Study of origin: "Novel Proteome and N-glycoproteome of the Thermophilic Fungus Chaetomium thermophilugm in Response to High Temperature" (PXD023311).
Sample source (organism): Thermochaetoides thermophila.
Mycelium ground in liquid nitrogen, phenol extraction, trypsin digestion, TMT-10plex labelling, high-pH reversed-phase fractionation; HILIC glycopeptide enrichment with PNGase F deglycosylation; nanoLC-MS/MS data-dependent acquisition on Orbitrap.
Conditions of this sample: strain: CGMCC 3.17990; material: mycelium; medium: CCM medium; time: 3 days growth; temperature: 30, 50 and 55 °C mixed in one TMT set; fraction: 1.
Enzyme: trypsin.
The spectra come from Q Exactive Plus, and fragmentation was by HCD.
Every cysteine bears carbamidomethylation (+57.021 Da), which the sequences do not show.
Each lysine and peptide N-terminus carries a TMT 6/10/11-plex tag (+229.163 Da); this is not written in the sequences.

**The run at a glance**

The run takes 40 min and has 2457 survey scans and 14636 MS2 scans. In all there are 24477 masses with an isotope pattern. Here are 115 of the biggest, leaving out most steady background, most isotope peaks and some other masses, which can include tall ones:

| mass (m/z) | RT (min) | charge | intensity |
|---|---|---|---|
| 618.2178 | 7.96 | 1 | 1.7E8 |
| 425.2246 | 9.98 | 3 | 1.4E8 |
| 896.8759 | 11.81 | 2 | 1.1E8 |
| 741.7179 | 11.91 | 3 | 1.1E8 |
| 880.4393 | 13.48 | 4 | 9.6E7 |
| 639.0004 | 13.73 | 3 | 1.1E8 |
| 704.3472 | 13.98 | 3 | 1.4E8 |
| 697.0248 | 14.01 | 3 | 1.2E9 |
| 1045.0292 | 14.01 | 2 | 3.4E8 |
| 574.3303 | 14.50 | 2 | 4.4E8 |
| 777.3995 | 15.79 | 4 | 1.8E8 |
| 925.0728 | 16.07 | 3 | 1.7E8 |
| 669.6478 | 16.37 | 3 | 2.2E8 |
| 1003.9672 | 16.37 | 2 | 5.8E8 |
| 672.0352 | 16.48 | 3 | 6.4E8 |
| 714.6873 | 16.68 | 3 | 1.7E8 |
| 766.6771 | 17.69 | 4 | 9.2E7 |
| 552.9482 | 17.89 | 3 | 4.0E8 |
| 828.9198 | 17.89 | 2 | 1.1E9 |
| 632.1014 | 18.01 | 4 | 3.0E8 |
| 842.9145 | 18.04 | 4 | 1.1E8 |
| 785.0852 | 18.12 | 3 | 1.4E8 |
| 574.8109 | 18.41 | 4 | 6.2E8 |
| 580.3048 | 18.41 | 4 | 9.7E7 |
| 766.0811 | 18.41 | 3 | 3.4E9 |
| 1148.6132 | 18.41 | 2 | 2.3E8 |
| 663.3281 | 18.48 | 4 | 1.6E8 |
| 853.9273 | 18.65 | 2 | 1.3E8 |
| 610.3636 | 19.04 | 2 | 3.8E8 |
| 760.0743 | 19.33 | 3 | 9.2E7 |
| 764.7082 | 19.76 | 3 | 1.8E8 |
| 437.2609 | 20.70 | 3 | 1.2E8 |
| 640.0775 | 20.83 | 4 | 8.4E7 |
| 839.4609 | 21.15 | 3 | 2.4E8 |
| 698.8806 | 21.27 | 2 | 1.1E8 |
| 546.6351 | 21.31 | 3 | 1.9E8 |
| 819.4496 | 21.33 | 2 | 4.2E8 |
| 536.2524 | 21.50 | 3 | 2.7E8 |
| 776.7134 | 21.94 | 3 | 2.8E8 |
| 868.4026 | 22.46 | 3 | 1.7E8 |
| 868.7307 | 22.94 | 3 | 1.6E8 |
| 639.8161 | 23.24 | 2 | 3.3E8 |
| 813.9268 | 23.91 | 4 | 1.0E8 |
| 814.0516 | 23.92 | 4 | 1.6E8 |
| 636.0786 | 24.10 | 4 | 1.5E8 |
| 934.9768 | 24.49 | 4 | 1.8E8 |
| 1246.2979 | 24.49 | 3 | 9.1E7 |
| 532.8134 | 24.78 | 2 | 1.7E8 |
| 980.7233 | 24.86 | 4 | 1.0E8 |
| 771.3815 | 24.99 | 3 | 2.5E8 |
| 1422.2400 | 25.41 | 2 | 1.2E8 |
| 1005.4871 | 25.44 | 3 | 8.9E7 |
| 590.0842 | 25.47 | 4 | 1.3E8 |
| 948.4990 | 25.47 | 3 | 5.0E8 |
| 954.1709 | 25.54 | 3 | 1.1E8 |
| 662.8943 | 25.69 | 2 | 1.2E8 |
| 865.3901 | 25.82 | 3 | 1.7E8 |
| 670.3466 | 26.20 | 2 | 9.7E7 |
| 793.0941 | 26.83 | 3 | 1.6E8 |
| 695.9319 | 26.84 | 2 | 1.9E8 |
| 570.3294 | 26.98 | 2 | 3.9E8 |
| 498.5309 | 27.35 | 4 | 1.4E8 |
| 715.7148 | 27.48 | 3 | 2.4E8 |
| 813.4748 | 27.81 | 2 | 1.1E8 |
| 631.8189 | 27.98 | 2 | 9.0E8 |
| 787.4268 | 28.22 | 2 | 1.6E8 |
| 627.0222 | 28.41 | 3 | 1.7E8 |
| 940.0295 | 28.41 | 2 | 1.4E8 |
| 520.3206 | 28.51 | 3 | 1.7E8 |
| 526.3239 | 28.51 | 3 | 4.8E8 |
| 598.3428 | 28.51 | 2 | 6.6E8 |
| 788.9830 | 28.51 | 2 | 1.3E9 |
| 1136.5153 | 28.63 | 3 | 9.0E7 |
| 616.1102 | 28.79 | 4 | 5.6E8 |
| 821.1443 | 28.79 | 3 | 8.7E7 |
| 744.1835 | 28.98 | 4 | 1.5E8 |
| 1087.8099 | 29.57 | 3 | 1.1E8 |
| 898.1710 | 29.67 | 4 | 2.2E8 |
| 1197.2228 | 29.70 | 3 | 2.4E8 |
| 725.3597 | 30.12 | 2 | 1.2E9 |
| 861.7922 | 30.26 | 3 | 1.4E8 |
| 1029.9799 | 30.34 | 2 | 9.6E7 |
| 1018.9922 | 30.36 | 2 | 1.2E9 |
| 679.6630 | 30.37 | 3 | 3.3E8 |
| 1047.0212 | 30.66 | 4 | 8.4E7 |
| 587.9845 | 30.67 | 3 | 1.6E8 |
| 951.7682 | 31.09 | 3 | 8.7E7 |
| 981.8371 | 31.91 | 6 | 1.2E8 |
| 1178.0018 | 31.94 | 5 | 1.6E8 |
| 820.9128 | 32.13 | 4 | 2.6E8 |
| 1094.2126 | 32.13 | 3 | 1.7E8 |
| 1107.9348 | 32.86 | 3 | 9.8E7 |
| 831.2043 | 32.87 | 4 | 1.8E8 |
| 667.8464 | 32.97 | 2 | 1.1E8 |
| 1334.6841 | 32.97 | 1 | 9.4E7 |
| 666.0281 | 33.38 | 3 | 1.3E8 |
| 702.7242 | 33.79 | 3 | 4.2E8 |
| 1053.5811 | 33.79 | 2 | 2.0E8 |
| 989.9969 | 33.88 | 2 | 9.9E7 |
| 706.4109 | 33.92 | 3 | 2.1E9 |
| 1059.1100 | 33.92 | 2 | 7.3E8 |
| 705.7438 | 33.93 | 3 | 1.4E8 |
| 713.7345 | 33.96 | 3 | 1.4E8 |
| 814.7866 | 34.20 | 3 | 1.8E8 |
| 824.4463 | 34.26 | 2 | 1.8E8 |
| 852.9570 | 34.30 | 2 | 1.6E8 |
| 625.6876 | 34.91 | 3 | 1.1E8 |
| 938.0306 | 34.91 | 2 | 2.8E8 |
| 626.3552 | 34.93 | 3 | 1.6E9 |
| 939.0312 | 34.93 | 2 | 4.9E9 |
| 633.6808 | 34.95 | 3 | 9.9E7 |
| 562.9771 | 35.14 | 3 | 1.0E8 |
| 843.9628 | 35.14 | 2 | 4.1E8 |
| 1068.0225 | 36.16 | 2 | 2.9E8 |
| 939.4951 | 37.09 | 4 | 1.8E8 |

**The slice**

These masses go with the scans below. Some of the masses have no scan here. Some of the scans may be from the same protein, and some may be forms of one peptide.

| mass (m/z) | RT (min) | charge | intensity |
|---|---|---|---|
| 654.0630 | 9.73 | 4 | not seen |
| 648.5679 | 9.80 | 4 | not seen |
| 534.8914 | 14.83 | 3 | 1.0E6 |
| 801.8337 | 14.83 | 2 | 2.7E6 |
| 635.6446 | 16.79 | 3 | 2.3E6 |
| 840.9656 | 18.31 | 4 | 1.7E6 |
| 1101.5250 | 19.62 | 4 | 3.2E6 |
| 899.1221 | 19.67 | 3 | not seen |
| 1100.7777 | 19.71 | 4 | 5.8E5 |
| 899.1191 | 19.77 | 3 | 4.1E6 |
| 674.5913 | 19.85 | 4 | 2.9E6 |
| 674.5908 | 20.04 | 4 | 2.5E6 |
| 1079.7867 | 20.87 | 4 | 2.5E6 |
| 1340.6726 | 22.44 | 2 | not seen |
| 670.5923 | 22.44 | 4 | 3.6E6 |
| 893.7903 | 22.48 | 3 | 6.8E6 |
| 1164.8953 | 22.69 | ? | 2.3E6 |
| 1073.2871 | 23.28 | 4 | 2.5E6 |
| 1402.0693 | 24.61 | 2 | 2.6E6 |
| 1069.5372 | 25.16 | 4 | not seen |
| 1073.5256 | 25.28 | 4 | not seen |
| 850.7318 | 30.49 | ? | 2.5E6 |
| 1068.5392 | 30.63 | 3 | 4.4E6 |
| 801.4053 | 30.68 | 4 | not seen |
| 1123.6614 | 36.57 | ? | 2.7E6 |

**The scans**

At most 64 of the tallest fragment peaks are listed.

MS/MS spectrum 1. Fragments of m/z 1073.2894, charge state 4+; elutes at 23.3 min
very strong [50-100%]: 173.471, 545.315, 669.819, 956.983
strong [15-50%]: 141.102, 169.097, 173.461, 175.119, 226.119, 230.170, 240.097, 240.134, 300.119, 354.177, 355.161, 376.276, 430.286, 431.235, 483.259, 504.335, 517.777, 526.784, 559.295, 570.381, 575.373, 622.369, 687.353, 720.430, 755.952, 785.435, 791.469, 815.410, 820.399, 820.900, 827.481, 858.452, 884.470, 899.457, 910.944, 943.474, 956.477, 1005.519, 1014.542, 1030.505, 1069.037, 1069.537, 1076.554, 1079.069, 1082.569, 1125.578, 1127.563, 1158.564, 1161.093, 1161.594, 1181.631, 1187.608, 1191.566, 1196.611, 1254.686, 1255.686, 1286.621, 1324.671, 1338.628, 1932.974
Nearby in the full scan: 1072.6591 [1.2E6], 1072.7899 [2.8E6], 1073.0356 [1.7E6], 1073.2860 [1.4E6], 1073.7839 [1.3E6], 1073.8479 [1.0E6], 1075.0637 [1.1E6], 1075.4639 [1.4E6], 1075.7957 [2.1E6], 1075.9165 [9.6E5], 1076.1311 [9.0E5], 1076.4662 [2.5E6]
Identified fragments:
230.17 tag ion
1127.56 y11-CH4SO
755.95 b10++
1191.57 y11
720.43 b9++
1079.07 b16++
175.12 y1
1014.54 b15++
622.37 b7++
791.47 b11++
ID: STKPIEEPVAATESEESESPTDPSAAPSDTPSM(ox)ALTR (confidence 0.60)
From: Uncharacterized protein (CTHT_0062310, G0SE39, Chaetomium thermophilum), if the peptide is right

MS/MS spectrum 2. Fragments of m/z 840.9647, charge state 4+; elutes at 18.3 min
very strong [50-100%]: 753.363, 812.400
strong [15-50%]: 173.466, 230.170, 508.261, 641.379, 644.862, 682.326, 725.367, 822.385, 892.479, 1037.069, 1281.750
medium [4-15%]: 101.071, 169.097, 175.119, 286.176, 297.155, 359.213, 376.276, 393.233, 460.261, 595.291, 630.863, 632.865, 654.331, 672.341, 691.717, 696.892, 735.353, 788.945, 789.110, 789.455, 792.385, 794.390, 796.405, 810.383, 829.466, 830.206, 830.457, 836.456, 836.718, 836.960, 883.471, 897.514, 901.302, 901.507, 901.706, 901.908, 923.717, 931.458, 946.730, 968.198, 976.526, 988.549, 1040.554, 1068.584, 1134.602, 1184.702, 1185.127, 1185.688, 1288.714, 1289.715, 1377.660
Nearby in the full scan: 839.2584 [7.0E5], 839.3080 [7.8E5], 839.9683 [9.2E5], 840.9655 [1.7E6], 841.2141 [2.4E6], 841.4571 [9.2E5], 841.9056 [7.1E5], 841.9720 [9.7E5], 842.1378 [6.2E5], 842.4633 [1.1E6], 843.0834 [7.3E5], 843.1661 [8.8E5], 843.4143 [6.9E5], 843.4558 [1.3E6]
Identified fragments:
644.86 b8++
641.38 y9++
230.17 tag ion
1037.07 y17++
1281.75 y9
892.48 b13++
1040.55 b16++
789.46 y12++
1184.70 y8
976.53 b15++
691.72 y17+++
175.12 y1
654.33 b4-H2O
359.21 b1
460.26 b2
672.34 b4
988.55 y16++
101.07 imm. Q
696.89 y10-NH3++
931.46 b7
297.16 int PAQ
632.87 y9-NH3++
1289.72 b8 iso1
836.46 precursor-H2O++++
1288.71 b8
829.47 int PDTSAK
883.47 b13-H2O++
ID: ETPDTSAKPPAETPAQPPVEVNNKR (confidence 0.90)
From: AAA+ ATPase domain-containing protein (CTHT_0001250, G0RZ07, Chaetomium thermophilum)

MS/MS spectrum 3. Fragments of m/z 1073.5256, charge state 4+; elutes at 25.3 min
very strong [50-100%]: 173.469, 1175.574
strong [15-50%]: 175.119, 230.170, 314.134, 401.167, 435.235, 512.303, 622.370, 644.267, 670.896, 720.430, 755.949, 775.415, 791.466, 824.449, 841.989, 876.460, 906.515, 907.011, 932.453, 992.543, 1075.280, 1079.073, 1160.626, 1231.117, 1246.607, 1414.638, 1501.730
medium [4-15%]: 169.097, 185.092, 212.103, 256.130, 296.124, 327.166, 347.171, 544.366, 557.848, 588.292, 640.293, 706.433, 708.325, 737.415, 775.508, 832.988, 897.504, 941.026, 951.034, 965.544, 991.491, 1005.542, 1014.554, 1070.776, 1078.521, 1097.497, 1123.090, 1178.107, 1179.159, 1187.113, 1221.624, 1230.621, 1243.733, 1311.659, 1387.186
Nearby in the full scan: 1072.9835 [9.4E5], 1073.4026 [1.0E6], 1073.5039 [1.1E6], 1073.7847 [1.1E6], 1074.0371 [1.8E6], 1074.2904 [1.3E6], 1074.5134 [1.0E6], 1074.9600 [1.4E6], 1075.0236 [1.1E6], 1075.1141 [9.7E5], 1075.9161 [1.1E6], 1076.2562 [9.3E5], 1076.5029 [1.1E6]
Identified fragments:
1175.57 y11
720.43 b9++
755.95 b10++
791.47 b11++
622.37 b7++
876.46 y8
775.42 y7
1246.61 y12
1501.73 y15
907.01 b13++ iso1
1079.07 b16++
1231.12 b19++ iso1
314.13 int TDP
230.17 tag ion
401.17 int TDPS
906.52 b13++
175.12 y1
841.99 b12++
670.90 b8++
327.17 int PSAA
1243.73 b7
557.85 b6++
1187.11 b18++
256.13 int PSA
588.29 y11++
897.50 b13-H2O++
185.09 int PS
1005.54 b15-H2O++
1014.55 b15++
775.51 b3
169.10 int AP
296.12 int TDP-H2O
1078.52 y10
1230.62 b19++
832.99 b12-H2O++
1221.62 b19-H2O++
1178.11 b18-H2O++
941.03 b14-H2O++
991.49 y9
ID: STKPIEEPVAATESEESESP(ox)TDPSAAPSDTPSMALTR via the M+1 peak (confidence 0.75) or STKPIEEPVAATESEESESPTDP(ox)SAAPSDTPSMALTR via the M+1 peak (confidence 0.20)
These differ only in where the modification sits.
From: Uncharacterized protein (CTHT_0062310, G0SE39, Chaetomium thermophilum)

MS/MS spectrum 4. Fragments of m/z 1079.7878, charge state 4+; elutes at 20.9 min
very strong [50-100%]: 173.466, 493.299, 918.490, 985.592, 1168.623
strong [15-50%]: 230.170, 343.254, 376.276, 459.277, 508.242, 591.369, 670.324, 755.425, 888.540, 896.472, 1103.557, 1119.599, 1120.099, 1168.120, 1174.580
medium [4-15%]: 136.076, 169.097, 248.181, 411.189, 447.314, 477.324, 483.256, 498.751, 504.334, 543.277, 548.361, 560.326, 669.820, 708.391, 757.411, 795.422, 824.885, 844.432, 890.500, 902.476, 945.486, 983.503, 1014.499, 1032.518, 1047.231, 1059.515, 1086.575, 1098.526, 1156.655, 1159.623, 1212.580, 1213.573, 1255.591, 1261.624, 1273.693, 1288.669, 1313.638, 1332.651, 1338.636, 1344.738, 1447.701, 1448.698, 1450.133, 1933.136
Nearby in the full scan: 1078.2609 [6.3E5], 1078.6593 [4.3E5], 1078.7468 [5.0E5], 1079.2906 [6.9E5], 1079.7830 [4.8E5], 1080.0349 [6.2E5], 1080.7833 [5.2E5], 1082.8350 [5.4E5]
Identified fragments:
985.59 y7
1168.62 y21++ iso1
493.30 y7++
376.28 y1
1168.12 y21++
1120.10 y20++ iso1
1103.56 b9
230.17 tag ion
888.54 y6
1174.58 b10
591.37 y3
459.28 b2
508.24 int PPPSE
1119.60 y20++
945.49 b7
1156.66 y9
1261.62 b11
1032.52 b8
757.41 b5
411.19 int PPSE
844.43 b6
1344.74 y11
1448.70 b13 iso1
477.32 y2
1014.50 b8-H2O
1447.70 b13
1332.65 b12
1159.62 y21-NH3++
ID: QTPSNSTSAASADNSSASSPPPSEPSTVVTSGNPPTVNTK via the M+1 peak (confidence 0.85)
From: DUF7624 domain-containing protein (CTHT_0058270, G0SCS6, Chaetomium thermophilum)

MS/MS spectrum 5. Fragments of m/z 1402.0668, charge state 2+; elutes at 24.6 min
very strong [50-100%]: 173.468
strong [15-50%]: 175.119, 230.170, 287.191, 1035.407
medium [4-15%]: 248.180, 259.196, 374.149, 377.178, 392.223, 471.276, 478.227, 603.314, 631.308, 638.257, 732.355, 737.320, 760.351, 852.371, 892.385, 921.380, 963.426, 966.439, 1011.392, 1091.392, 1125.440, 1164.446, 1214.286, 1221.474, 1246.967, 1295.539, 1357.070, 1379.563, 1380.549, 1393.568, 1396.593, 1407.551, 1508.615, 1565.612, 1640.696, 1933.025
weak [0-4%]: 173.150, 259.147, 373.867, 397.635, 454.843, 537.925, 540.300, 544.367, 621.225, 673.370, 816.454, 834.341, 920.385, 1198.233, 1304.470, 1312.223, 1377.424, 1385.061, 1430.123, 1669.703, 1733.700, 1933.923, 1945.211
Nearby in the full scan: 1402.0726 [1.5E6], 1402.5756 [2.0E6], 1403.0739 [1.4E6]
Identified fragments:
175.12 y1
230.17 tag ion
1035.41 b7
287.19 b1
760.35 b5
1125.44 y9
1396.59 y12
1393.57 precursor-NH3++
638.26 y5
631.31 b4
603.31 a4
471.28 b3
732.36 a5
1164.45 b8
1221.47 b9
1295.54 y11
377.18 y3
1407.55 b10
737.32 y6
374.15 int CNV
478.23 y4
1565.61 b12
892.39 a6
1011.39 y8
259.20 a1
1379.56 y12-NH3
834.34 y7-NH3
920.39 b6
621.23 y5-NH3
ID: GPSCECDEGWTGINCNVCTSDR (confidence 0.90)
From: Uncharacterized protein (CTHT_0055120, G0SBX3, Chaetomium thermophilum)

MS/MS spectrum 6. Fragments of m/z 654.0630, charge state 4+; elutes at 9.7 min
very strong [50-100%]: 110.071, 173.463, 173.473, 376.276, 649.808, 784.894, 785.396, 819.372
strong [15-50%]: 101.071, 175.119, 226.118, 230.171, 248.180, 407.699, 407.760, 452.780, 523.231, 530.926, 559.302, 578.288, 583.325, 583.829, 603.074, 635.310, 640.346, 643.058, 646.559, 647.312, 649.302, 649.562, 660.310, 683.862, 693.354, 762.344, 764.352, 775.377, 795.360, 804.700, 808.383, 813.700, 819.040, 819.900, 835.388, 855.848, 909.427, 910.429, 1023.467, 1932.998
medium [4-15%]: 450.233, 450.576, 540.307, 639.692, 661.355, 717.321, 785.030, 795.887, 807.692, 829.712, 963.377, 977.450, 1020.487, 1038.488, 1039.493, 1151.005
Identified fragments:
649.81 precursor-NH3++++
635.31 y6
649.56 precursor-H2O++++
175.12 y1
230.17 tag ion
764.35 y7
640.35 b8++
1023.47 y10
683.86 b9++
101.07 imm. Q
583.83 b7++ iso1
835.39 y8
578.29 y5
583.33 b7++
452.78 b4++
963.38 y19++
450.23 y4
795.89 b11++
ID: TKSESSSNSSDSTAEGQSTSR + a sodium ion in place of a proton (+21.982 Da) (site open) (confidence 0.90)
From: O-methyltransferase C-terminal domain-containing protein (CTHT_0014040, G0S1L6, Chaetomium thermophilum)

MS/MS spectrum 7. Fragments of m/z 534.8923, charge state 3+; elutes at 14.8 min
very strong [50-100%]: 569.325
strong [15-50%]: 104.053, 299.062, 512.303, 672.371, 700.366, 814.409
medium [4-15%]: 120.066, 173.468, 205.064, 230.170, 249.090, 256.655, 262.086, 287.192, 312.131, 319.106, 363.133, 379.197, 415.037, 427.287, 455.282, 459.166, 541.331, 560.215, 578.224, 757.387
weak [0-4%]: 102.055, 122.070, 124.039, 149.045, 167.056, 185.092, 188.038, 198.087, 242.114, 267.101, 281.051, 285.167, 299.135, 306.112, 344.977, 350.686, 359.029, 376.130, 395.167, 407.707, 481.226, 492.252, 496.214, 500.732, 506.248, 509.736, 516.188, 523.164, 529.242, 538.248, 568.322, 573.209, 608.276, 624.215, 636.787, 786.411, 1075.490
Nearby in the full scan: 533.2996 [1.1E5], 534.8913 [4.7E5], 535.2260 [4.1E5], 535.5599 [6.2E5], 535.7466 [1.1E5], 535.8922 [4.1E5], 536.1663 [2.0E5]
Identified fragments:
569.33 b5
814.41 b8
104.05 imm. M
700.37 b6
672.37 a6
512.30 b4
757.39 b7
455.28 b3
541.33 a5
262.09 int GGM(ox)
287.19 b1
205.06 int GM(ox)
230.17 tag ion
427.29 a3
319.11 int GGM(ox)G
786.41 a8
1075.49 b11
ID: GPAGGMGGM(ox)GGMGGMM via the M+2 peak (confidence 0.99)
From: Mitochondrial heat shock protein 60-like protein (CTHT_0006080, G0RYB3, Chaetomium thermophilum)

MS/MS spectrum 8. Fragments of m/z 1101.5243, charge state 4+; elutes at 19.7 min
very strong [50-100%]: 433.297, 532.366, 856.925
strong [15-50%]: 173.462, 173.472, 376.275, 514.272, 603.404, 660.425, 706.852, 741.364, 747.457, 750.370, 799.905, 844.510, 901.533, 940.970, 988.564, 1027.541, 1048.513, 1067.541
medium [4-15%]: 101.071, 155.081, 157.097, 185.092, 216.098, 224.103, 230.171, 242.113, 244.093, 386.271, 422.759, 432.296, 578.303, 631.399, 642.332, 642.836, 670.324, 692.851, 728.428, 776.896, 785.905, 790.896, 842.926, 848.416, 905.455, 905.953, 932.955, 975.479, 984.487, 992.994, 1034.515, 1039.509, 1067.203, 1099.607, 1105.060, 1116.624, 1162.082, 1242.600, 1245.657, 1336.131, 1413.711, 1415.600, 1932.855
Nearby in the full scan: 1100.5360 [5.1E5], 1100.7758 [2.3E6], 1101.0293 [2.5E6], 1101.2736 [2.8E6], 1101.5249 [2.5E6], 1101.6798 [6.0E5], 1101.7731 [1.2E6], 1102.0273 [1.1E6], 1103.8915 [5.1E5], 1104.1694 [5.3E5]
Identified fragments:
433.30 y2
856.93 b14++
532.37 y3
844.51 y7
660.43 y5
901.53 y8
750.37 b12++
706.85 b11++
988.56 y9
1027.54 b8
799.91 b13++
747.46 y6
514.27 b8++
376.28 y1
603.40 y4
1048.51 b18++
741.36 b12-H2O++
940.97 b16++
230.17 tag ion
422.76 y7++
790.90 b13-H2O++
1105.06 b19++
984.49 b17++
642.84 b10++ iso1
642.33 b10++
1039.51 b18-H2O++
848.42 b14-NH3++
905.95 b15++ iso1
386.27 b1
1162.08 b20++
1116.62 y10
728.43 b5
905.46 b15++
578.30 b9++
242.11 int SGP
1245.66 y11
185.09 int PS
101.07 imm. Q
224.10 int SGP-H2O
975.48 b17-H2O++
157.10 int VG
244.09 int DQ
155.08 int GP
216.10 int SQ
ID: RPSSAPSDQQESVNPASQINCGQDEDQEQSGPSGAVGK via the M+3 peak (confidence 0.80) or RPSSAPSDQQESVNPASQINCGQ(deam)DEDQEQSGPSGAVGK via the M+2 peak (confidence 0.05) or RPSSAPSDQQESVNPASQIN(deam)CGQDEDQEQSGPSGAVGK via the M+2 peak (confidence 0.05) or RPSSAPSDQQESVNPASQINCGQDEDQ(deam)EQSGPSGAVGK via the M+2 peak (confidence 0.05)
The extra dalton could be deamidation or an isotope peak.
From: Raptor N-terminal CASPase-like domain-containing protein (CTHT_0014610, G0S1S2, Chaetomium thermophilum)

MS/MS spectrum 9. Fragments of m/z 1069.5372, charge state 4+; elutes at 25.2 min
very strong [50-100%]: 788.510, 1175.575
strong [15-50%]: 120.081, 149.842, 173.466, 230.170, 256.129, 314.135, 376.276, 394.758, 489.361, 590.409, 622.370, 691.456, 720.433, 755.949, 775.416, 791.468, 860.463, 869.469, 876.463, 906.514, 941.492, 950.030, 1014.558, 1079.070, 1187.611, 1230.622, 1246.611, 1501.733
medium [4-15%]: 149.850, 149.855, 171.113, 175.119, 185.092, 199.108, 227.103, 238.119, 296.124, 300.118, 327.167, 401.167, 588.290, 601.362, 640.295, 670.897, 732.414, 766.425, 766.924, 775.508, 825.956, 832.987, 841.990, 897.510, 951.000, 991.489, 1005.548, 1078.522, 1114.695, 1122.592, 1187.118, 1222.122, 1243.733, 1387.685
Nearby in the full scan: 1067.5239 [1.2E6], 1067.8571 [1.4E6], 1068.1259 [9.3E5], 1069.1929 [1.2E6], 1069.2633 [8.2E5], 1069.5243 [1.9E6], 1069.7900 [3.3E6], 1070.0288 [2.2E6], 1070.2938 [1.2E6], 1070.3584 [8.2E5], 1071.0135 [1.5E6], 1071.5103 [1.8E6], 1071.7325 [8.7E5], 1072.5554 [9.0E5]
Identified fragments:
1175.58 y11
755.95 b10++
791.47 b11++
775.42 y7
876.46 y8
622.37 b7++
906.51 b13++
1246.61 y12
1079.07 b16++
720.43 b9++
314.14 int ESP
230.17 tag ion
1501.73 y15
1187.61 b18++ iso1
950.03 b14++
1230.62 b19++
1014.56 b15++
256.13 int PSA
841.99 b12++
185.09 int SP
1078.52 y10
199.11 int PT
1243.73 b7
775.51 b3
327.17 int PSAA
401.17 int SESP
1222.12 b19-NH3++
897.51 b13-H2O++
588.29 y11++
296.12 int ESP-H2O
171.11 int VA
227.10 int EP
1005.55 b15-H2O++
670.90 b8++
832.99 b12-H2O++
238.12 int PSA-H2O
1122.59 b17++
1187.12 b18++
991.49 y9
175.12 y1
300.12 int DPS
1114.70 b6
ID: STKPIEEPVAATESEESESPTDPSAAPSDTPSMALTR via the M+1 peak (confidence 0.99)
From: Uncharacterized protein (CTHT_0062310, G0SE39, Chaetomium thermophilum)

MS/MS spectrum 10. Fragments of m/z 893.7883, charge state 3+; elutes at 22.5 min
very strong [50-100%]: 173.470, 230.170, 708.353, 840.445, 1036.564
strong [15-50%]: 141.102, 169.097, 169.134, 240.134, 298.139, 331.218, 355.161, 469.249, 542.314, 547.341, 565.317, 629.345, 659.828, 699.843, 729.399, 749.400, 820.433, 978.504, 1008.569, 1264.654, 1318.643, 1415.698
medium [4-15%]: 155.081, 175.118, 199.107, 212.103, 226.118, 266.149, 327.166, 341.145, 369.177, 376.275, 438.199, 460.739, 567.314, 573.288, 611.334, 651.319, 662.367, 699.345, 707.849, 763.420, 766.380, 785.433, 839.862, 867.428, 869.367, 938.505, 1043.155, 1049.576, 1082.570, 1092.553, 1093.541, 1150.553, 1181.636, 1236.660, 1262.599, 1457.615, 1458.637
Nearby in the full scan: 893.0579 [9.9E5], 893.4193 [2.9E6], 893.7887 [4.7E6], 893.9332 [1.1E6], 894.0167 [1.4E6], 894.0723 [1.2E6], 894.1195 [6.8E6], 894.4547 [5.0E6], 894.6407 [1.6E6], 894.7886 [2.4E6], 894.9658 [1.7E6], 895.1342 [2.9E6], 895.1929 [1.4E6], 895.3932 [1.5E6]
Identified fragments:
708.35 y13++
230.17 tag ion
1036.56 b9
840.45 b7
169.10 int PA
547.34 y3
1264.65 b11
141.10 int PA-CO
1008.57 a9
1415.70 y13
629.35 b4
699.84 y13-NH3++
749.40 y5
1318.64 y12
978.50 y8
659.83 y12++
820.43 y6
542.31 b3
331.22 b1
1236.66 a11
611.33 b4-H2O
155.08 int PG
438.20 int PPAGD
266.15 int PPA
1150.55 y10
341.15 int PAGD
226.12 int PAG
1093.54 y9
662.37 y4
651.32 y12-NH3++
699.35 y13-H2O++
212.10 int PN
ID: TPNSPGGPVPMPPAGDSAASDGKN (confidence 0.99)
From: Methionine aminopeptidase (CTHT_0017810, G0S2M9, Chaetomium thermophilum)

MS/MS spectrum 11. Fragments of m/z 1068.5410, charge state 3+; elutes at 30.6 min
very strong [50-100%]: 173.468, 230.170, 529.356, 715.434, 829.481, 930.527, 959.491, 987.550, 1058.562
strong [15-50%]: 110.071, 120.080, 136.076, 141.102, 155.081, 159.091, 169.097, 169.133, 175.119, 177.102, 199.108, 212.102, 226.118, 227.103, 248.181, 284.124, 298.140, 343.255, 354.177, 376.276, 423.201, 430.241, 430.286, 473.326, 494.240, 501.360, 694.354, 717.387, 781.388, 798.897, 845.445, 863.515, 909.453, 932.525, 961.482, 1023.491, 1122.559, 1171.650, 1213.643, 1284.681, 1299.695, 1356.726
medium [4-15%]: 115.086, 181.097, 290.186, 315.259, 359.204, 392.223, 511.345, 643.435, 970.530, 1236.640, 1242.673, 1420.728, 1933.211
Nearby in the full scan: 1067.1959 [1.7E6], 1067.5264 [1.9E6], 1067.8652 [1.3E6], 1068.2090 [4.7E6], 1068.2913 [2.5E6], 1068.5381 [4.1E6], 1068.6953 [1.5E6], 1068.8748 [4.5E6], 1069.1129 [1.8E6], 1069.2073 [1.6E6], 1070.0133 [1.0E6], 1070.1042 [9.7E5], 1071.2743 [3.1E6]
Identified fragments:
230.17 tag ion
987.55 b7
829.48 b5
1058.56 y10-CH4SO
529.36 b3
930.53 b6
959.49 y9-CH4SO
715.43 b4
1023.49 y9
1213.64 b9
1122.56 y10
1356.73 y14-CH4SO
343.26 b1
227.10 int PE
1284.68 b10
169.10 int PA
1171.65 y11-CH4SO
175.12 y1
199.11 int PE-CO
430.29 b2
717.39 y7-CH4SO
226.12 int GPA
354.18 int PAGGA
494.24 y4
845.45 y8-CH4SO
781.39 y7
155.08 int GP
430.24 y4-CH4SO
284.12 int GPE
694.35 y6
212.10 y3++
1299.70 y13-CH4SO
141.10 int PA-CO
501.36 a3
909.45 y8
298.14 int PEA
159.09 imm. W
423.20 y3
315.26 a1
970.53 b7-NH3
1420.73 y14
359.20 y3-CH4SO
511.35 b3-H2O
ID: ISVWNTGPEAGTDGPAGGAIVNQSSIATM(ox)R via the M+1 peak (confidence 0.99)
From: Band 7 domain-containing protein (CTHT_0019930, G0S372, Chaetomium thermophilum)

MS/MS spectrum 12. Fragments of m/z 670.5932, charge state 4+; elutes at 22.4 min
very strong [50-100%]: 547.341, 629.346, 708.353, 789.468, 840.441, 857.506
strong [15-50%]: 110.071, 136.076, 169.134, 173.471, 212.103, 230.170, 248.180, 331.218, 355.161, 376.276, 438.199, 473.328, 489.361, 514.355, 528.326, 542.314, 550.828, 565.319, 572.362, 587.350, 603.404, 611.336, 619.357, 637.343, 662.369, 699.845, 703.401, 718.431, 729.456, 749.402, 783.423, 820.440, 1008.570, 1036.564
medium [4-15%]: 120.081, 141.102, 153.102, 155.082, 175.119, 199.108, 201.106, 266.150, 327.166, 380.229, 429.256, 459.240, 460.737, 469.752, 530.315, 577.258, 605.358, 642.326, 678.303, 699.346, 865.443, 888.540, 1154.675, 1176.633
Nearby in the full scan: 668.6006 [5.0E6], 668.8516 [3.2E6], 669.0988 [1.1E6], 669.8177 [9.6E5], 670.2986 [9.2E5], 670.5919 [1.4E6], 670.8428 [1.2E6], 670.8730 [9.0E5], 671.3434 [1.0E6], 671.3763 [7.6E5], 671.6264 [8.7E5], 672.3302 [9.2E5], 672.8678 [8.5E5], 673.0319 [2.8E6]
The same neutral mass as scan 10, at another charge and at about the same time. Recurring here: that scan's b4, b7, b9, y3, y4, y5, y6 and y13++.
Identified fragments:
708.35 y13++
840.44 b7
547.34 y3
629.35 b4
749.40 y5
230.17 tag ion
1036.56 b9
542.31 b3
438.20 int PPAGD
662.37 y4
611.34 b4-H2O
820.44 y6
699.85 y13-NH3++
331.22 b1
1008.57 a9
212.10 int PGG
783.42 b6
530.32 y3-NH3
266.15 int PPA
699.35 y13-H2O++
ID: TPNSPGGPVPMPPAGDSAASDGKN (confidence 0.90)
From: Methionine aminopeptidase (CTHT_0017810, G0S2M9, Chaetomium thermophilum)

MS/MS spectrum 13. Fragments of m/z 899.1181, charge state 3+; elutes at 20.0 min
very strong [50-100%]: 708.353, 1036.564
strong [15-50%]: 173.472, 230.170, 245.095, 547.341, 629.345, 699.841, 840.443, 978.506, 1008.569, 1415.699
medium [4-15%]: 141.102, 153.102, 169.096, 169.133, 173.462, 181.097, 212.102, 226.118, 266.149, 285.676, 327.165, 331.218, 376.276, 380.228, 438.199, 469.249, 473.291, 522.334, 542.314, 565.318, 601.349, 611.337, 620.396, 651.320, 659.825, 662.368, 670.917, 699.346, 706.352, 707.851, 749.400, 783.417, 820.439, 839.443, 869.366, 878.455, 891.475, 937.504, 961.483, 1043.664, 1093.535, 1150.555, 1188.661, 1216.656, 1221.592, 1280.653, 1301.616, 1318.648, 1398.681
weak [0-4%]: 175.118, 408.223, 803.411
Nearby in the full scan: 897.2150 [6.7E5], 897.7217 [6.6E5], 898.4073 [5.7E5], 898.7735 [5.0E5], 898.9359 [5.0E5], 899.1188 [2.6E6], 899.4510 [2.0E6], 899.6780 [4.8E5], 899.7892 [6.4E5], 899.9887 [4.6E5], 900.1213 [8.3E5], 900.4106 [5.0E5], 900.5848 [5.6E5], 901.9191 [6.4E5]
Compared with scan 12, the neutral mass is about 15.99 Da heavier. Shared peaks include that scan's b6, b7, b9, y3, y4, y5, y6 and y13++.
Identified fragments:
708.35 y13++
1036.56 b9
840.44 b7
1008.57 a9
245.10 int PM(ox)
547.34 y3
629.35 b4
230.17 tag ion
1415.70 y13
699.84 y13-NH3++
978.51 y8
749.40 y5
820.44 y6
1318.65 y12
1280.65 b11
438.20 int PPAGD
1150.56 y10
473.29 y2-NH3
1216.66 b11-CH4SO
331.22 b1
611.34 b4-H2O
659.83 y12++
141.10 int PA-CO
1398.68 y13-NH3
783.42 b6
891.48 y7
937.50 b8
699.35 y13-H2O++
542.31 b3
1221.59 y11
266.15 int PPA
169.10 int PA
662.37 y4
1301.62 y12-NH3
226.12 int PAG
1093.54 y9
601.35 a4
961.48 y8-NH3
212.10 int PN
803.41 y6-NH3
408.22 int PGGPV
ID: TPNSPGGPVPM(ox)PPAGDSAASDGKN (confidence 0.99)
From: Methionine aminopeptidase (CTHT_0017810, G0S2M9, Chaetomium thermophilum)

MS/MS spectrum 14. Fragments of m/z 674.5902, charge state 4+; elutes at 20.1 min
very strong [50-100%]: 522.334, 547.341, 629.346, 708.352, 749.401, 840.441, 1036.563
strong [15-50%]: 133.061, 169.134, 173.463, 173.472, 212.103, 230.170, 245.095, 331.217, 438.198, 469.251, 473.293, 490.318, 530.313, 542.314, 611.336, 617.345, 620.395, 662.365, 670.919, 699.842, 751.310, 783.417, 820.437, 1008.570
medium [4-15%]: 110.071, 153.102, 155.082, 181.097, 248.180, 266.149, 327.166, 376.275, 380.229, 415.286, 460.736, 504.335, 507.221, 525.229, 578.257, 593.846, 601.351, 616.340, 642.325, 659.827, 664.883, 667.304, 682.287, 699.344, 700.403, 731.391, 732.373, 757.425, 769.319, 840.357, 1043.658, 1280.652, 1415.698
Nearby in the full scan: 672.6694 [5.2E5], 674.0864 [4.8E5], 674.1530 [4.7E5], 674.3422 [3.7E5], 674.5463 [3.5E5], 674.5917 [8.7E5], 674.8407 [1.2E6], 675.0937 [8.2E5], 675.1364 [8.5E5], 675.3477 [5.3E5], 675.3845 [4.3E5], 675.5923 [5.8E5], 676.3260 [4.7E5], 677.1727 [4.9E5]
Same neutral mass as scan 13, at another charge and at about the same time. The peaks in common include that scan's b11, y3, y4, y5, y6, y12++, y13 and y13++.
Identified fragments:
840.44 b7
708.35 y13++
1036.56 b9
547.34 y3
749.40 y5
629.35 b4
662.37 y4
1008.57 a9
245.10 int PM(ox)
230.17 tag ion
438.20 int PPAGD
473.29 y2-NH3
820.44 y6
611.34 b4-H2O
542.31 b3
331.22 b1
699.84 y13-NH3++
530.31 y3-NH3
617.35 int SDGK
212.10 int PN
783.42 b6
133.06 y1
490.32 y2
699.34 y13-H2O++
155.08 int PG
601.35 a4
415.29 int GK
525.23 int PPAGDS
1280.65 b11
266.15 int PPA
659.83 y12++
732.37 y5-NH3
731.39 y5-H2O
1415.70 y13
ID: TPNSPGGPVPM(ox)PPAGDSAASDGKN (confidence 0.99)
From: Methionine aminopeptidase (CTHT_0017810, G0S2M9, Chaetomium thermophilum)

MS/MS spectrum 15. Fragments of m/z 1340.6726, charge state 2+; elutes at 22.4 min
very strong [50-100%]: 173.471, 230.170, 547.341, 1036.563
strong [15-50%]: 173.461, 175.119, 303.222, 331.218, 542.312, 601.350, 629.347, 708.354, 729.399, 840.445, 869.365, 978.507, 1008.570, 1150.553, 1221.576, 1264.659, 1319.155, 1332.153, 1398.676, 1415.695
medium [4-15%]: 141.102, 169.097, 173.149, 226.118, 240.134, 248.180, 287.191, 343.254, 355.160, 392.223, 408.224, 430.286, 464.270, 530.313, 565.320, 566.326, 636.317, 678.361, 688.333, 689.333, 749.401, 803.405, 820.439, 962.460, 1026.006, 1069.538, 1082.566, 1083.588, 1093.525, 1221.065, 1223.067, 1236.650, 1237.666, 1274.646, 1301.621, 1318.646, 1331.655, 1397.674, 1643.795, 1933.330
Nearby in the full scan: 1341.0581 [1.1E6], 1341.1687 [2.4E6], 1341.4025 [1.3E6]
Identified fragments:
230.17 tag ion
547.34 y3
1036.56 b9
1415.70 y13
629.35 b4
331.22 b1
1264.66 b11
1332.15 precursor-NH3++ iso1
1008.57 a9
978.51 y8
840.45 b7
1398.68 y13-NH3
601.35 a4
542.31 b3
303.22 a1
708.35 y13++
1150.55 y10
1318.65 y12
1643.80 y15
820.44 y6
1331.66 precursor-NH3++
169.10 int PA
749.40 y5
530.31 y3-NH3
1301.62 y12-NH3
1026.01 y20++
1397.67 y13-H2O
141.10 int PA-CO
803.41 y6-NH3
1093.53 y9
226.12 int PAG
408.22 int PGGPV
ID: TPNSPGGPVPMPPAGDSAASDGKN via the M+1 peak (confidence 0.99)
From: Methionine aminopeptidase (CTHT_0017810, G0S2M9, Chaetomium thermophilum)

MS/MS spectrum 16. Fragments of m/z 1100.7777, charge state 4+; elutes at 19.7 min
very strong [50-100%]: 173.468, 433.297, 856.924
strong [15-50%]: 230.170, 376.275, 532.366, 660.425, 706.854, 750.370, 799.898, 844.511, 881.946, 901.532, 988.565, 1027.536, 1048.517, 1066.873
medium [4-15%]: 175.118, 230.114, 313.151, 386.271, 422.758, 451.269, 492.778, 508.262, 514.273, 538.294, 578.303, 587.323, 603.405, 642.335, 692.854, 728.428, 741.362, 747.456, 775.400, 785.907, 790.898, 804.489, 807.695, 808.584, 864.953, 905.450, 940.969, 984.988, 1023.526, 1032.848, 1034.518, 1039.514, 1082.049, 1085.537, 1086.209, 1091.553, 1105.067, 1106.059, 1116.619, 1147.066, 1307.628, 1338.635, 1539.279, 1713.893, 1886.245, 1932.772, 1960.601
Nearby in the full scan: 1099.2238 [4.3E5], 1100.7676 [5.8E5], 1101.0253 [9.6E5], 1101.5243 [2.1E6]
Identified fragments:
433.30 y2
856.92 b14++
532.37 y3
660.43 y5
844.51 y7
901.53 y8
750.37 b12++
988.57 y9
706.85 b11++
1048.52 b18++
1027.54 b8
376.28 y1
230.17 tag ion
799.90 b13++
514.27 b8++
603.41 y4
940.97 b16++
747.46 y6
790.90 b13-H2O++
386.27 b1
1039.51 b18-H2O++
642.34 b10++
422.76 y7++
741.36 b12-H2O++
905.45 b15++
578.30 b9++
313.15 int PSGA
1105.07 b19++
728.43 b5
1116.62 y10
451.27 y8++
ID: RPSSAPSDQQESVNPASQINCGQDEDQEQSGPSGAVGK (confidence 0.99)
From: Raptor N-terminal CASPase-like domain-containing protein (CTHT_0014610, G0S1S2, Chaetomium thermophilum)

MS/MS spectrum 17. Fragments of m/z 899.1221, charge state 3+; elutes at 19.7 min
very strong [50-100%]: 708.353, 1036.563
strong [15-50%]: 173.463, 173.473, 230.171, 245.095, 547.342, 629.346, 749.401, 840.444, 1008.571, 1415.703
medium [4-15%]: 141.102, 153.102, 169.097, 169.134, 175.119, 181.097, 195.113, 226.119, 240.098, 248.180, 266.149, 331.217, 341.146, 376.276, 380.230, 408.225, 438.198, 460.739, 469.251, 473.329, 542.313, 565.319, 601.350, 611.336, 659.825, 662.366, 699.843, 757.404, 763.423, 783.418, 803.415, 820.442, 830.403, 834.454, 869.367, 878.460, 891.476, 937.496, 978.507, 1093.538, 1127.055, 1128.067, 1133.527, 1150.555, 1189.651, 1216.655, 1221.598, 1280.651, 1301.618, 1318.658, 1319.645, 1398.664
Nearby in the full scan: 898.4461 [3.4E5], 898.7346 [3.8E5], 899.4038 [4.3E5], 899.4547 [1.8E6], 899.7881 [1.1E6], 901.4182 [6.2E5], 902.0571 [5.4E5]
Same precursor as scan 13 and at about the same time. The peaks in common include scan 13's y8, y9, y10, y11, y12, y12++, y13 and y13++.
Identified fragments:
708.35 y13++
1036.56 b9
1008.57 a9
840.44 b7
245.10 int PM(ox)
230.17 tag ion
547.34 y3
629.35 b4
1415.70 y13
749.40 y5
659.83 y12++
699.84 y13-NH3++
331.22 b1
978.51 y8
1150.56 y10
1318.66 y12
820.44 y6
1280.65 b11
438.20 int PPAGD
1221.60 y11
169.10 int PA
937.50 b8
891.48 y7
1398.66 y13-NH3
1301.62 y12-NH3
611.34 b4-H2O
141.10 int PA-CO
542.31 b3
266.15 int PPA
1216.66 b11-CH4SO
783.42 b6
226.12 int PAG
830.40 y15++
195.11 int PP
803.42 y6-NH3
341.15 int PAGD
662.37 y4
1093.54 y9
408.23 int PGGPV
601.35 a4
1133.53 y10-NH3
ID: TPNSPGGPVPM(ox)PPAGDSAASDGKN (confidence 0.99)
From: Methionine aminopeptidase (CTHT_0017810, G0S2M9, Chaetomium thermophilum)

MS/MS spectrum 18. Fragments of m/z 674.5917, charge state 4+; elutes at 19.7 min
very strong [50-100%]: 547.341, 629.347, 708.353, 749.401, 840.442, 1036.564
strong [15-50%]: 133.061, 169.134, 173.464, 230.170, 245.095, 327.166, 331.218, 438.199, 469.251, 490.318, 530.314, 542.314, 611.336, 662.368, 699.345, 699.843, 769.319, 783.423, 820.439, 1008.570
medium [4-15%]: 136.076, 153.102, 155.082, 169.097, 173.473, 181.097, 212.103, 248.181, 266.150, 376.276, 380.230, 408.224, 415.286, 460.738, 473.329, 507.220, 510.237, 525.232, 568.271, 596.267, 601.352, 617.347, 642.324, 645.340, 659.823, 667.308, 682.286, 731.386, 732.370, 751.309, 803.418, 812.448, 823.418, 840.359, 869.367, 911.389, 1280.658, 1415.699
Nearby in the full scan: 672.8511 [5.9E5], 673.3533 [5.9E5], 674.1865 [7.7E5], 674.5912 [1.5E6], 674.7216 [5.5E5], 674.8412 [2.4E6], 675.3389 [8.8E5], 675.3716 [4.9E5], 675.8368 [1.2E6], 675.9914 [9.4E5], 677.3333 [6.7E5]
Same neutral mass as scan 13, at another charge and at about the same time. Recurring here: that scan's b11, y3, y4, y5, y6, y12++, y13 and y13++.
Identified fragments:
840.44 b7
1036.56 b9
708.35 y13++
547.34 y3
749.40 y5
629.35 b4
245.10 int PM(ox)
230.17 tag ion
1008.57 a9
662.37 y4
438.20 int PPAGD
611.34 b4-H2O
820.44 y6
542.31 b3
699.84 y13-NH3++
530.31 y3-NH3
331.22 b1
699.35 y13-H2O++
783.42 b6
490.32 y2
133.06 y1
212.10 int PN
1280.66 b11
601.35 a4
617.35 int SDGK
525.23 int PPAGDS
155.08 int PG
415.29 int GK
266.15 int PPA
732.37 y5-NH3
645.34 y4-NH3
510.24 int PM(ox)PPA
659.82 y12++
812.45 a7
169.10 int PA
731.39 y5-H2O
408.22 int PGGPV
1415.70 y13
823.42 b7-NH3
803.42 y6-NH3
ID: TPNSPGGPVPM(ox)PPAGDSAASDGKN (confidence 0.99)
From: Methionine aminopeptidase (CTHT_0017810, G0S2M9, Chaetomium thermophilum)

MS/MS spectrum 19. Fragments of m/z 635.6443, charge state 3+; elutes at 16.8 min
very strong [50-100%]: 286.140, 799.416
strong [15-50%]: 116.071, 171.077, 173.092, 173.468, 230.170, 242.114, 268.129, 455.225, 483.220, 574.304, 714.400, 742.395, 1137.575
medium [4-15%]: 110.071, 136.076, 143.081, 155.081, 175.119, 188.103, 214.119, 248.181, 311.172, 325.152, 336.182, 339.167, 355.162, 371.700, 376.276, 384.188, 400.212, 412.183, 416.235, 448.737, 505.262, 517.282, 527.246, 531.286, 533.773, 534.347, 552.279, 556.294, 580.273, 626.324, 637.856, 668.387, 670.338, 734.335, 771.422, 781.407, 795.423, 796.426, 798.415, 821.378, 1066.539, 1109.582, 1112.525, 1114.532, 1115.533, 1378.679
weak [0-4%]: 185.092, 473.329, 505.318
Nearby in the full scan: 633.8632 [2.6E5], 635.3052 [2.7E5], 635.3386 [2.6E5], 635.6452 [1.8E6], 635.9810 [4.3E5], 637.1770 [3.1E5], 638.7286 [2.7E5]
Identified fragments:
230.17 tag ion
376.28 y1
734.34 b5
668.39 y3
505.26 b3
670.34 b5-CH4SO
136.08 imm. Y
505.32 y2
ID: GAM(ox)NDPSTSEYEK via the M+2 peak (confidence 0.45)
From: Mitochondrial heat shock protein 60-like protein (CTHT_0006080, G0RYB3, Chaetomium thermophilum), if the peptide is right

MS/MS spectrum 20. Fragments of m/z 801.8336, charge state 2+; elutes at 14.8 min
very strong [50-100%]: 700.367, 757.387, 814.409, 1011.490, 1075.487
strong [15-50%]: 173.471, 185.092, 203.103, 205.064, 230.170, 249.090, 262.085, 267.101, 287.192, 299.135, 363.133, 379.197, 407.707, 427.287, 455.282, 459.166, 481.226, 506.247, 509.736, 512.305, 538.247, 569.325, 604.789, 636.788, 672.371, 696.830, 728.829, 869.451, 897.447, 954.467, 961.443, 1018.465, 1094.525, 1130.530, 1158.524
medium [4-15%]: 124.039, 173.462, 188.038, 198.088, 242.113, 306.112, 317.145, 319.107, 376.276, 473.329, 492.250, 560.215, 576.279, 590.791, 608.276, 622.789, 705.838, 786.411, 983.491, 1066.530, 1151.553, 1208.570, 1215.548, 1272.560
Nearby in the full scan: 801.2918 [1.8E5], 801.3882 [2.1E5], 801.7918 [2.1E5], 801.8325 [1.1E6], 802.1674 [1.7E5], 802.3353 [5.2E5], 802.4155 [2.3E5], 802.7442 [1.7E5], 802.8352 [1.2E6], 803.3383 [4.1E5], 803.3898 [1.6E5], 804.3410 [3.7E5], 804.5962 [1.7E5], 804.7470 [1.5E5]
Identified fragments:
814.41 b8
700.37 b6
1011.49 b11-CH4SO
757.39 b7
1075.49 b11
262.09 int GGM(ox)
569.33 b5
961.44 b9
672.37 a6
455.28 b3
897.45 b9-CH4SO
230.17 tag ion
954.47 b10-CH4SO
512.31 b4
1018.47 b10
287.19 b1
427.29 a3
319.11 int GGM(ox)G
786.41 a8
ID: GPAGGMGGM(ox)GGMGGMM via the M+2 peak (confidence 0.99)
From: Mitochondrial heat shock protein 60-like protein (CTHT_0006080, G0RYB3, Chaetomium thermophilum)

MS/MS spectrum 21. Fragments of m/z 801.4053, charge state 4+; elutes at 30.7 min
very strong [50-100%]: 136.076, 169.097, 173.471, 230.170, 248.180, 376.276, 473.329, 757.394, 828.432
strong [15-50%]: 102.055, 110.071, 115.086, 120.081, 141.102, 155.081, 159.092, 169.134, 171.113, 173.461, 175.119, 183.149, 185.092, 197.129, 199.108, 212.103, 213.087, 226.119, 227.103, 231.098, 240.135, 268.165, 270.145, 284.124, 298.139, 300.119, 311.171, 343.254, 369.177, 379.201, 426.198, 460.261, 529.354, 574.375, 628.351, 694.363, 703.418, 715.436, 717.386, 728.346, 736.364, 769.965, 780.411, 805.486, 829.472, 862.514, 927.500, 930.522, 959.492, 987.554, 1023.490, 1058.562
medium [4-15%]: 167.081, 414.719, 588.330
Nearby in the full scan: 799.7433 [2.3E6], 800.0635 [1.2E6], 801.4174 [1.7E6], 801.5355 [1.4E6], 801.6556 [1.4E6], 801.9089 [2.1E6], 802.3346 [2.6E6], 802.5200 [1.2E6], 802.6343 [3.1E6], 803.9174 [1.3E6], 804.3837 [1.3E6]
Identified fragments:
230.17 tag ion
987.55 b7
159.09 imm. W
1023.49 y9
959.49 y9-CH4SO
529.35 b3
1058.56 y10-CH4SO
102.06 imm. E
175.12 y1
829.47 b5
715.44 b4
343.25 b1
930.52 b6
212.10 y3++
717.39 y7-CH4SO
694.36 y6
ID: ISVWNTGPEAGTDGPAGGAIVNQSSIATM(ox)R (confidence 0.90)
From: Band 7 domain-containing protein (CTHT_0019930, G0S372, Chaetomium thermophilum)

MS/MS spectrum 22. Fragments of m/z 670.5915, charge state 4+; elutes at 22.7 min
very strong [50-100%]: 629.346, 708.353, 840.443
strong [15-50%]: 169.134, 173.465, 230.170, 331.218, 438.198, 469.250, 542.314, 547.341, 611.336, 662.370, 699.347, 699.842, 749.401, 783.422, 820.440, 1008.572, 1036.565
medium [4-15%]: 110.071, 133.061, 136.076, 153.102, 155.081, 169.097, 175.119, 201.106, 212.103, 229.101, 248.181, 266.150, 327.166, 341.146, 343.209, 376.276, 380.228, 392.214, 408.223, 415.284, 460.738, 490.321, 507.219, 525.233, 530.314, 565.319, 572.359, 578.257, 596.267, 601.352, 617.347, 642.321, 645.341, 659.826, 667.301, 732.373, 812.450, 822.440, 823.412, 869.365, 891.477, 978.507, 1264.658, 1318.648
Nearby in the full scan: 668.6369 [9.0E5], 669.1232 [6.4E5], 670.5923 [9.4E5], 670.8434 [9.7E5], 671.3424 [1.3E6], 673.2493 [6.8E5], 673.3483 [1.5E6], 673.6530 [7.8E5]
The same neutral mass as scan 10, at another charge and at about the same time. Shared peaks include scan 10's y3, y4, y5, y6, y8, y12, y12++ and y13++.
Identified fragments:
840.44 b7
708.35 y13++
629.35 b4
547.34 y3
749.40 y5
1036.57 b9
611.34 b4-H2O
662.37 y4
438.20 int PPAGD
699.84 y13-NH3++
230.17 tag ion
820.44 y6
1008.57 a9
542.31 b3
331.22 b1
699.35 y13-H2O++
783.42 b6
212.10 int PN
266.15 int PPA
1264.66 b11
201.11 int PM-CO
229.10 int PM
530.31 y3-NH3
978.51 y8
341.15 int PAGD
169.10 int PA
155.08 int PG
891.48 y7
732.37 y5-NH3
812.45 a7
659.83 y12++
601.35 a4
617.35 int SDGK
490.32 y2
822.44 b7-H2O
133.06 y1
525.23 int PPAGDS
1318.65 y12
645.34 y4-NH3
415.28 int GK
823.41 b7-NH3
408.22 int PGGPV
ID: TPNSPGGPVPMPPAGDSAASDGKN (confidence 0.99)
From: Methionine aminopeptidase (CTHT_0017810, G0S2M9, Chaetomium thermophilum)

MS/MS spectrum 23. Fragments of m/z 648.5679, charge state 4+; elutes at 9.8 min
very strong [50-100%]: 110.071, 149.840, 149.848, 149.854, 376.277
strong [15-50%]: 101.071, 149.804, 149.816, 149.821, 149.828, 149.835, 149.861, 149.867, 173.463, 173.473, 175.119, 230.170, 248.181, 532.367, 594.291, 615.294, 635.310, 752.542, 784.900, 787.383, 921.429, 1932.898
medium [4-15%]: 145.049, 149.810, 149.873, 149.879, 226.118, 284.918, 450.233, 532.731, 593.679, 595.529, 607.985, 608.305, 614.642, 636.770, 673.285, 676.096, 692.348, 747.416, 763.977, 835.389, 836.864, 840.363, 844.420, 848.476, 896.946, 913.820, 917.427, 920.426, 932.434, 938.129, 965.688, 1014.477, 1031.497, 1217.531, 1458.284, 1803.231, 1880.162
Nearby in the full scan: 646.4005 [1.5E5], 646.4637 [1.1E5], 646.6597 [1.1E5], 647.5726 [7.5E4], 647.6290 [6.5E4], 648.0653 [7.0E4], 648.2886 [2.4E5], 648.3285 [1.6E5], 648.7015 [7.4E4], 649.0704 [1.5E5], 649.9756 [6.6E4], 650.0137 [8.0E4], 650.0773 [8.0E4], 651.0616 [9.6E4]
Relative to scan 6, the neutral mass is about 21.98 Da lighter. Recurring here: that scan's y1, y4, y6 and y8. Shifted by that mass, divided by the ion's charge: that scan's b11++ to 784.90.
Identified fragments:
230.17 tag ion
635.31 y6
784.90 b11++
101.07 imm. Q
175.12 y1
835.39 y8
450.23 y4
ID: TKSESSSNSSDSTAEGQSTSR (confidence 0.90)
From: O-methyltransferase C-terminal domain-containing protein (CTHT_0014040, G0S1L6, Chaetomium thermophilum)

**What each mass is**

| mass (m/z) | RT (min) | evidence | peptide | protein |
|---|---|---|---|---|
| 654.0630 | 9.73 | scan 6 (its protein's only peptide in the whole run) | TKSESSSNSSDSTAEGQSTSR, carrying a sodium ion in place of a proton (+21.982 Da) at an undetermined site | O-methyltransferase C-terminal domain-containing protein (G0S1L6) (rests on one peptide) |
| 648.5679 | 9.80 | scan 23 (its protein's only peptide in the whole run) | TKSESSSNSSDSTAEGQSTSR | O-methyltransferase C-terminal domain-containing protein (G0S1L6) (rests on one peptide) |
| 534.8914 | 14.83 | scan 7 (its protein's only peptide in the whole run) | GPAGGMGGM(ox)GGMGGMM via the M+2 peak | Mitochondrial heat shock protein 60-like protein (G0RYB3) (rests on one peptide) |
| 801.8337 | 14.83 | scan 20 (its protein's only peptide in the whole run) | GPAGGMGGM(ox)GGMGGMM via the M+2 peak | Mitochondrial heat shock protein 60-like protein (G0RYB3) (rests on one peptide) |
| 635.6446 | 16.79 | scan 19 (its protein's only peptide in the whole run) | GAM(ox)NDPSTSEYEK via the M+2 peak (only a guess) | Mitochondrial heat shock protein 60-like protein (G0RYB3), if the peptide is right (rests on one peptide) |
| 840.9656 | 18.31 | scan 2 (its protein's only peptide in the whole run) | ETPDTSAKPPAETPAQPPVEVNNKR | AAA+ ATPase domain-containing protein (G0RZ07) (rests on one peptide) |
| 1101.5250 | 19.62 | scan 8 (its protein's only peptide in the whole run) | RPSSAPSDQQESVNPASQINCGQDEDQEQSGPSGAVGK via the M+3 peak (uncertain) | Raptor N-terminal CASPase-like domain-containing protein (G0S1S2) (rests on one peptide) |
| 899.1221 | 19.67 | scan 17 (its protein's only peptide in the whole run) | TPNSPGGPVPM(ox)PPAGDSAASDGKN | Methionine aminopeptidase (G0S2M9) (rests on one peptide) |
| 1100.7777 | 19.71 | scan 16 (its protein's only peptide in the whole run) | RPSSAPSDQQESVNPASQINCGQDEDQEQSGPSGAVGK | Raptor N-terminal CASPase-like domain-containing protein (G0S1S2) (rests on one peptide) |
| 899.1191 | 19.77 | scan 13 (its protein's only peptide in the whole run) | TPNSPGGPVPM(ox)PPAGDSAASDGKN | Methionine aminopeptidase (G0S2M9) (rests on one peptide) |
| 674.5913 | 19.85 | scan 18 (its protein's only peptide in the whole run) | TPNSPGGPVPM(ox)PPAGDSAASDGKN | Methionine aminopeptidase (G0S2M9) (rests on one peptide) |
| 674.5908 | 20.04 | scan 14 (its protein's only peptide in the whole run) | TPNSPGGPVPM(ox)PPAGDSAASDGKN | Methionine aminopeptidase (G0S2M9) (rests on one peptide) |
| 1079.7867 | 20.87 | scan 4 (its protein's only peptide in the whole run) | QTPSNSTSAASADNSSASSPPPSEPSTVVTSGNPPTVNTK via the M+1 peak | DUF7624 domain-containing protein (G0SCS6) (rests on one peptide) |
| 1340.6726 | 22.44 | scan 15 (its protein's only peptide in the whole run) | TPNSPGGPVPMPPAGDSAASDGKN via the M+1 peak | Methionine aminopeptidase (G0S2M9) (rests on one peptide) |
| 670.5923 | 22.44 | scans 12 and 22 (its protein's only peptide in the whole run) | TPNSPGGPVPMPPAGDSAASDGKN | Methionine aminopeptidase (G0S2M9) (rests on one peptide) |
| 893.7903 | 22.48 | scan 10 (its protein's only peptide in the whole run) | TPNSPGGPVPMPPAGDSAASDGKN | Methionine aminopeptidase (G0S2M9) (rests on one peptide) |
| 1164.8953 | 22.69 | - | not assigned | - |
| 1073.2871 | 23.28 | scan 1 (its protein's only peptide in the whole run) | STKPIEEPVAATESEESESPTDPSAAPSDTPSM(ox)ALTR (uncertain) | Uncharacterized protein (G0SE39), if the peptide is right (rests on one peptide) |
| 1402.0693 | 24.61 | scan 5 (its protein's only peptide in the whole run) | GPSCECDEGWTGINCNVCTSDR | Uncharacterized protein (G0SBX3) (rests on one peptide) |
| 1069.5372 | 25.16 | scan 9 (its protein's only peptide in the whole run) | STKPIEEPVAATESEESESPTDPSAAPSDTPSMALTR via the M+1 peak | Uncharacterized protein (G0SE39) (rests on one peptide) |
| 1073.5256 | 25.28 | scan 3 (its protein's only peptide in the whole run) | STKPIEEPVAATESEESESP(ox)TDPSAAPSDTPSMALTR via the M+1 peak (site uncertain) | Uncharacterized protein (G0SE39) (rests on one peptide) |
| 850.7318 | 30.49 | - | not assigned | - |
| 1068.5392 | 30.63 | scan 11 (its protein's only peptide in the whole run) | ISVWNTGPEAGTDGPAGGAIVNQSSIATM(ox)R via the M+1 peak | Band 7 domain-containing protein (G0S372) (rests on one peptide) |
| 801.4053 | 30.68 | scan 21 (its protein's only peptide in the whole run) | ISVWNTGPEAGTDGPAGGAIVNQSSIATM(ox)R | Band 7 domain-containing protein (G0S372) (rests on one peptide) |
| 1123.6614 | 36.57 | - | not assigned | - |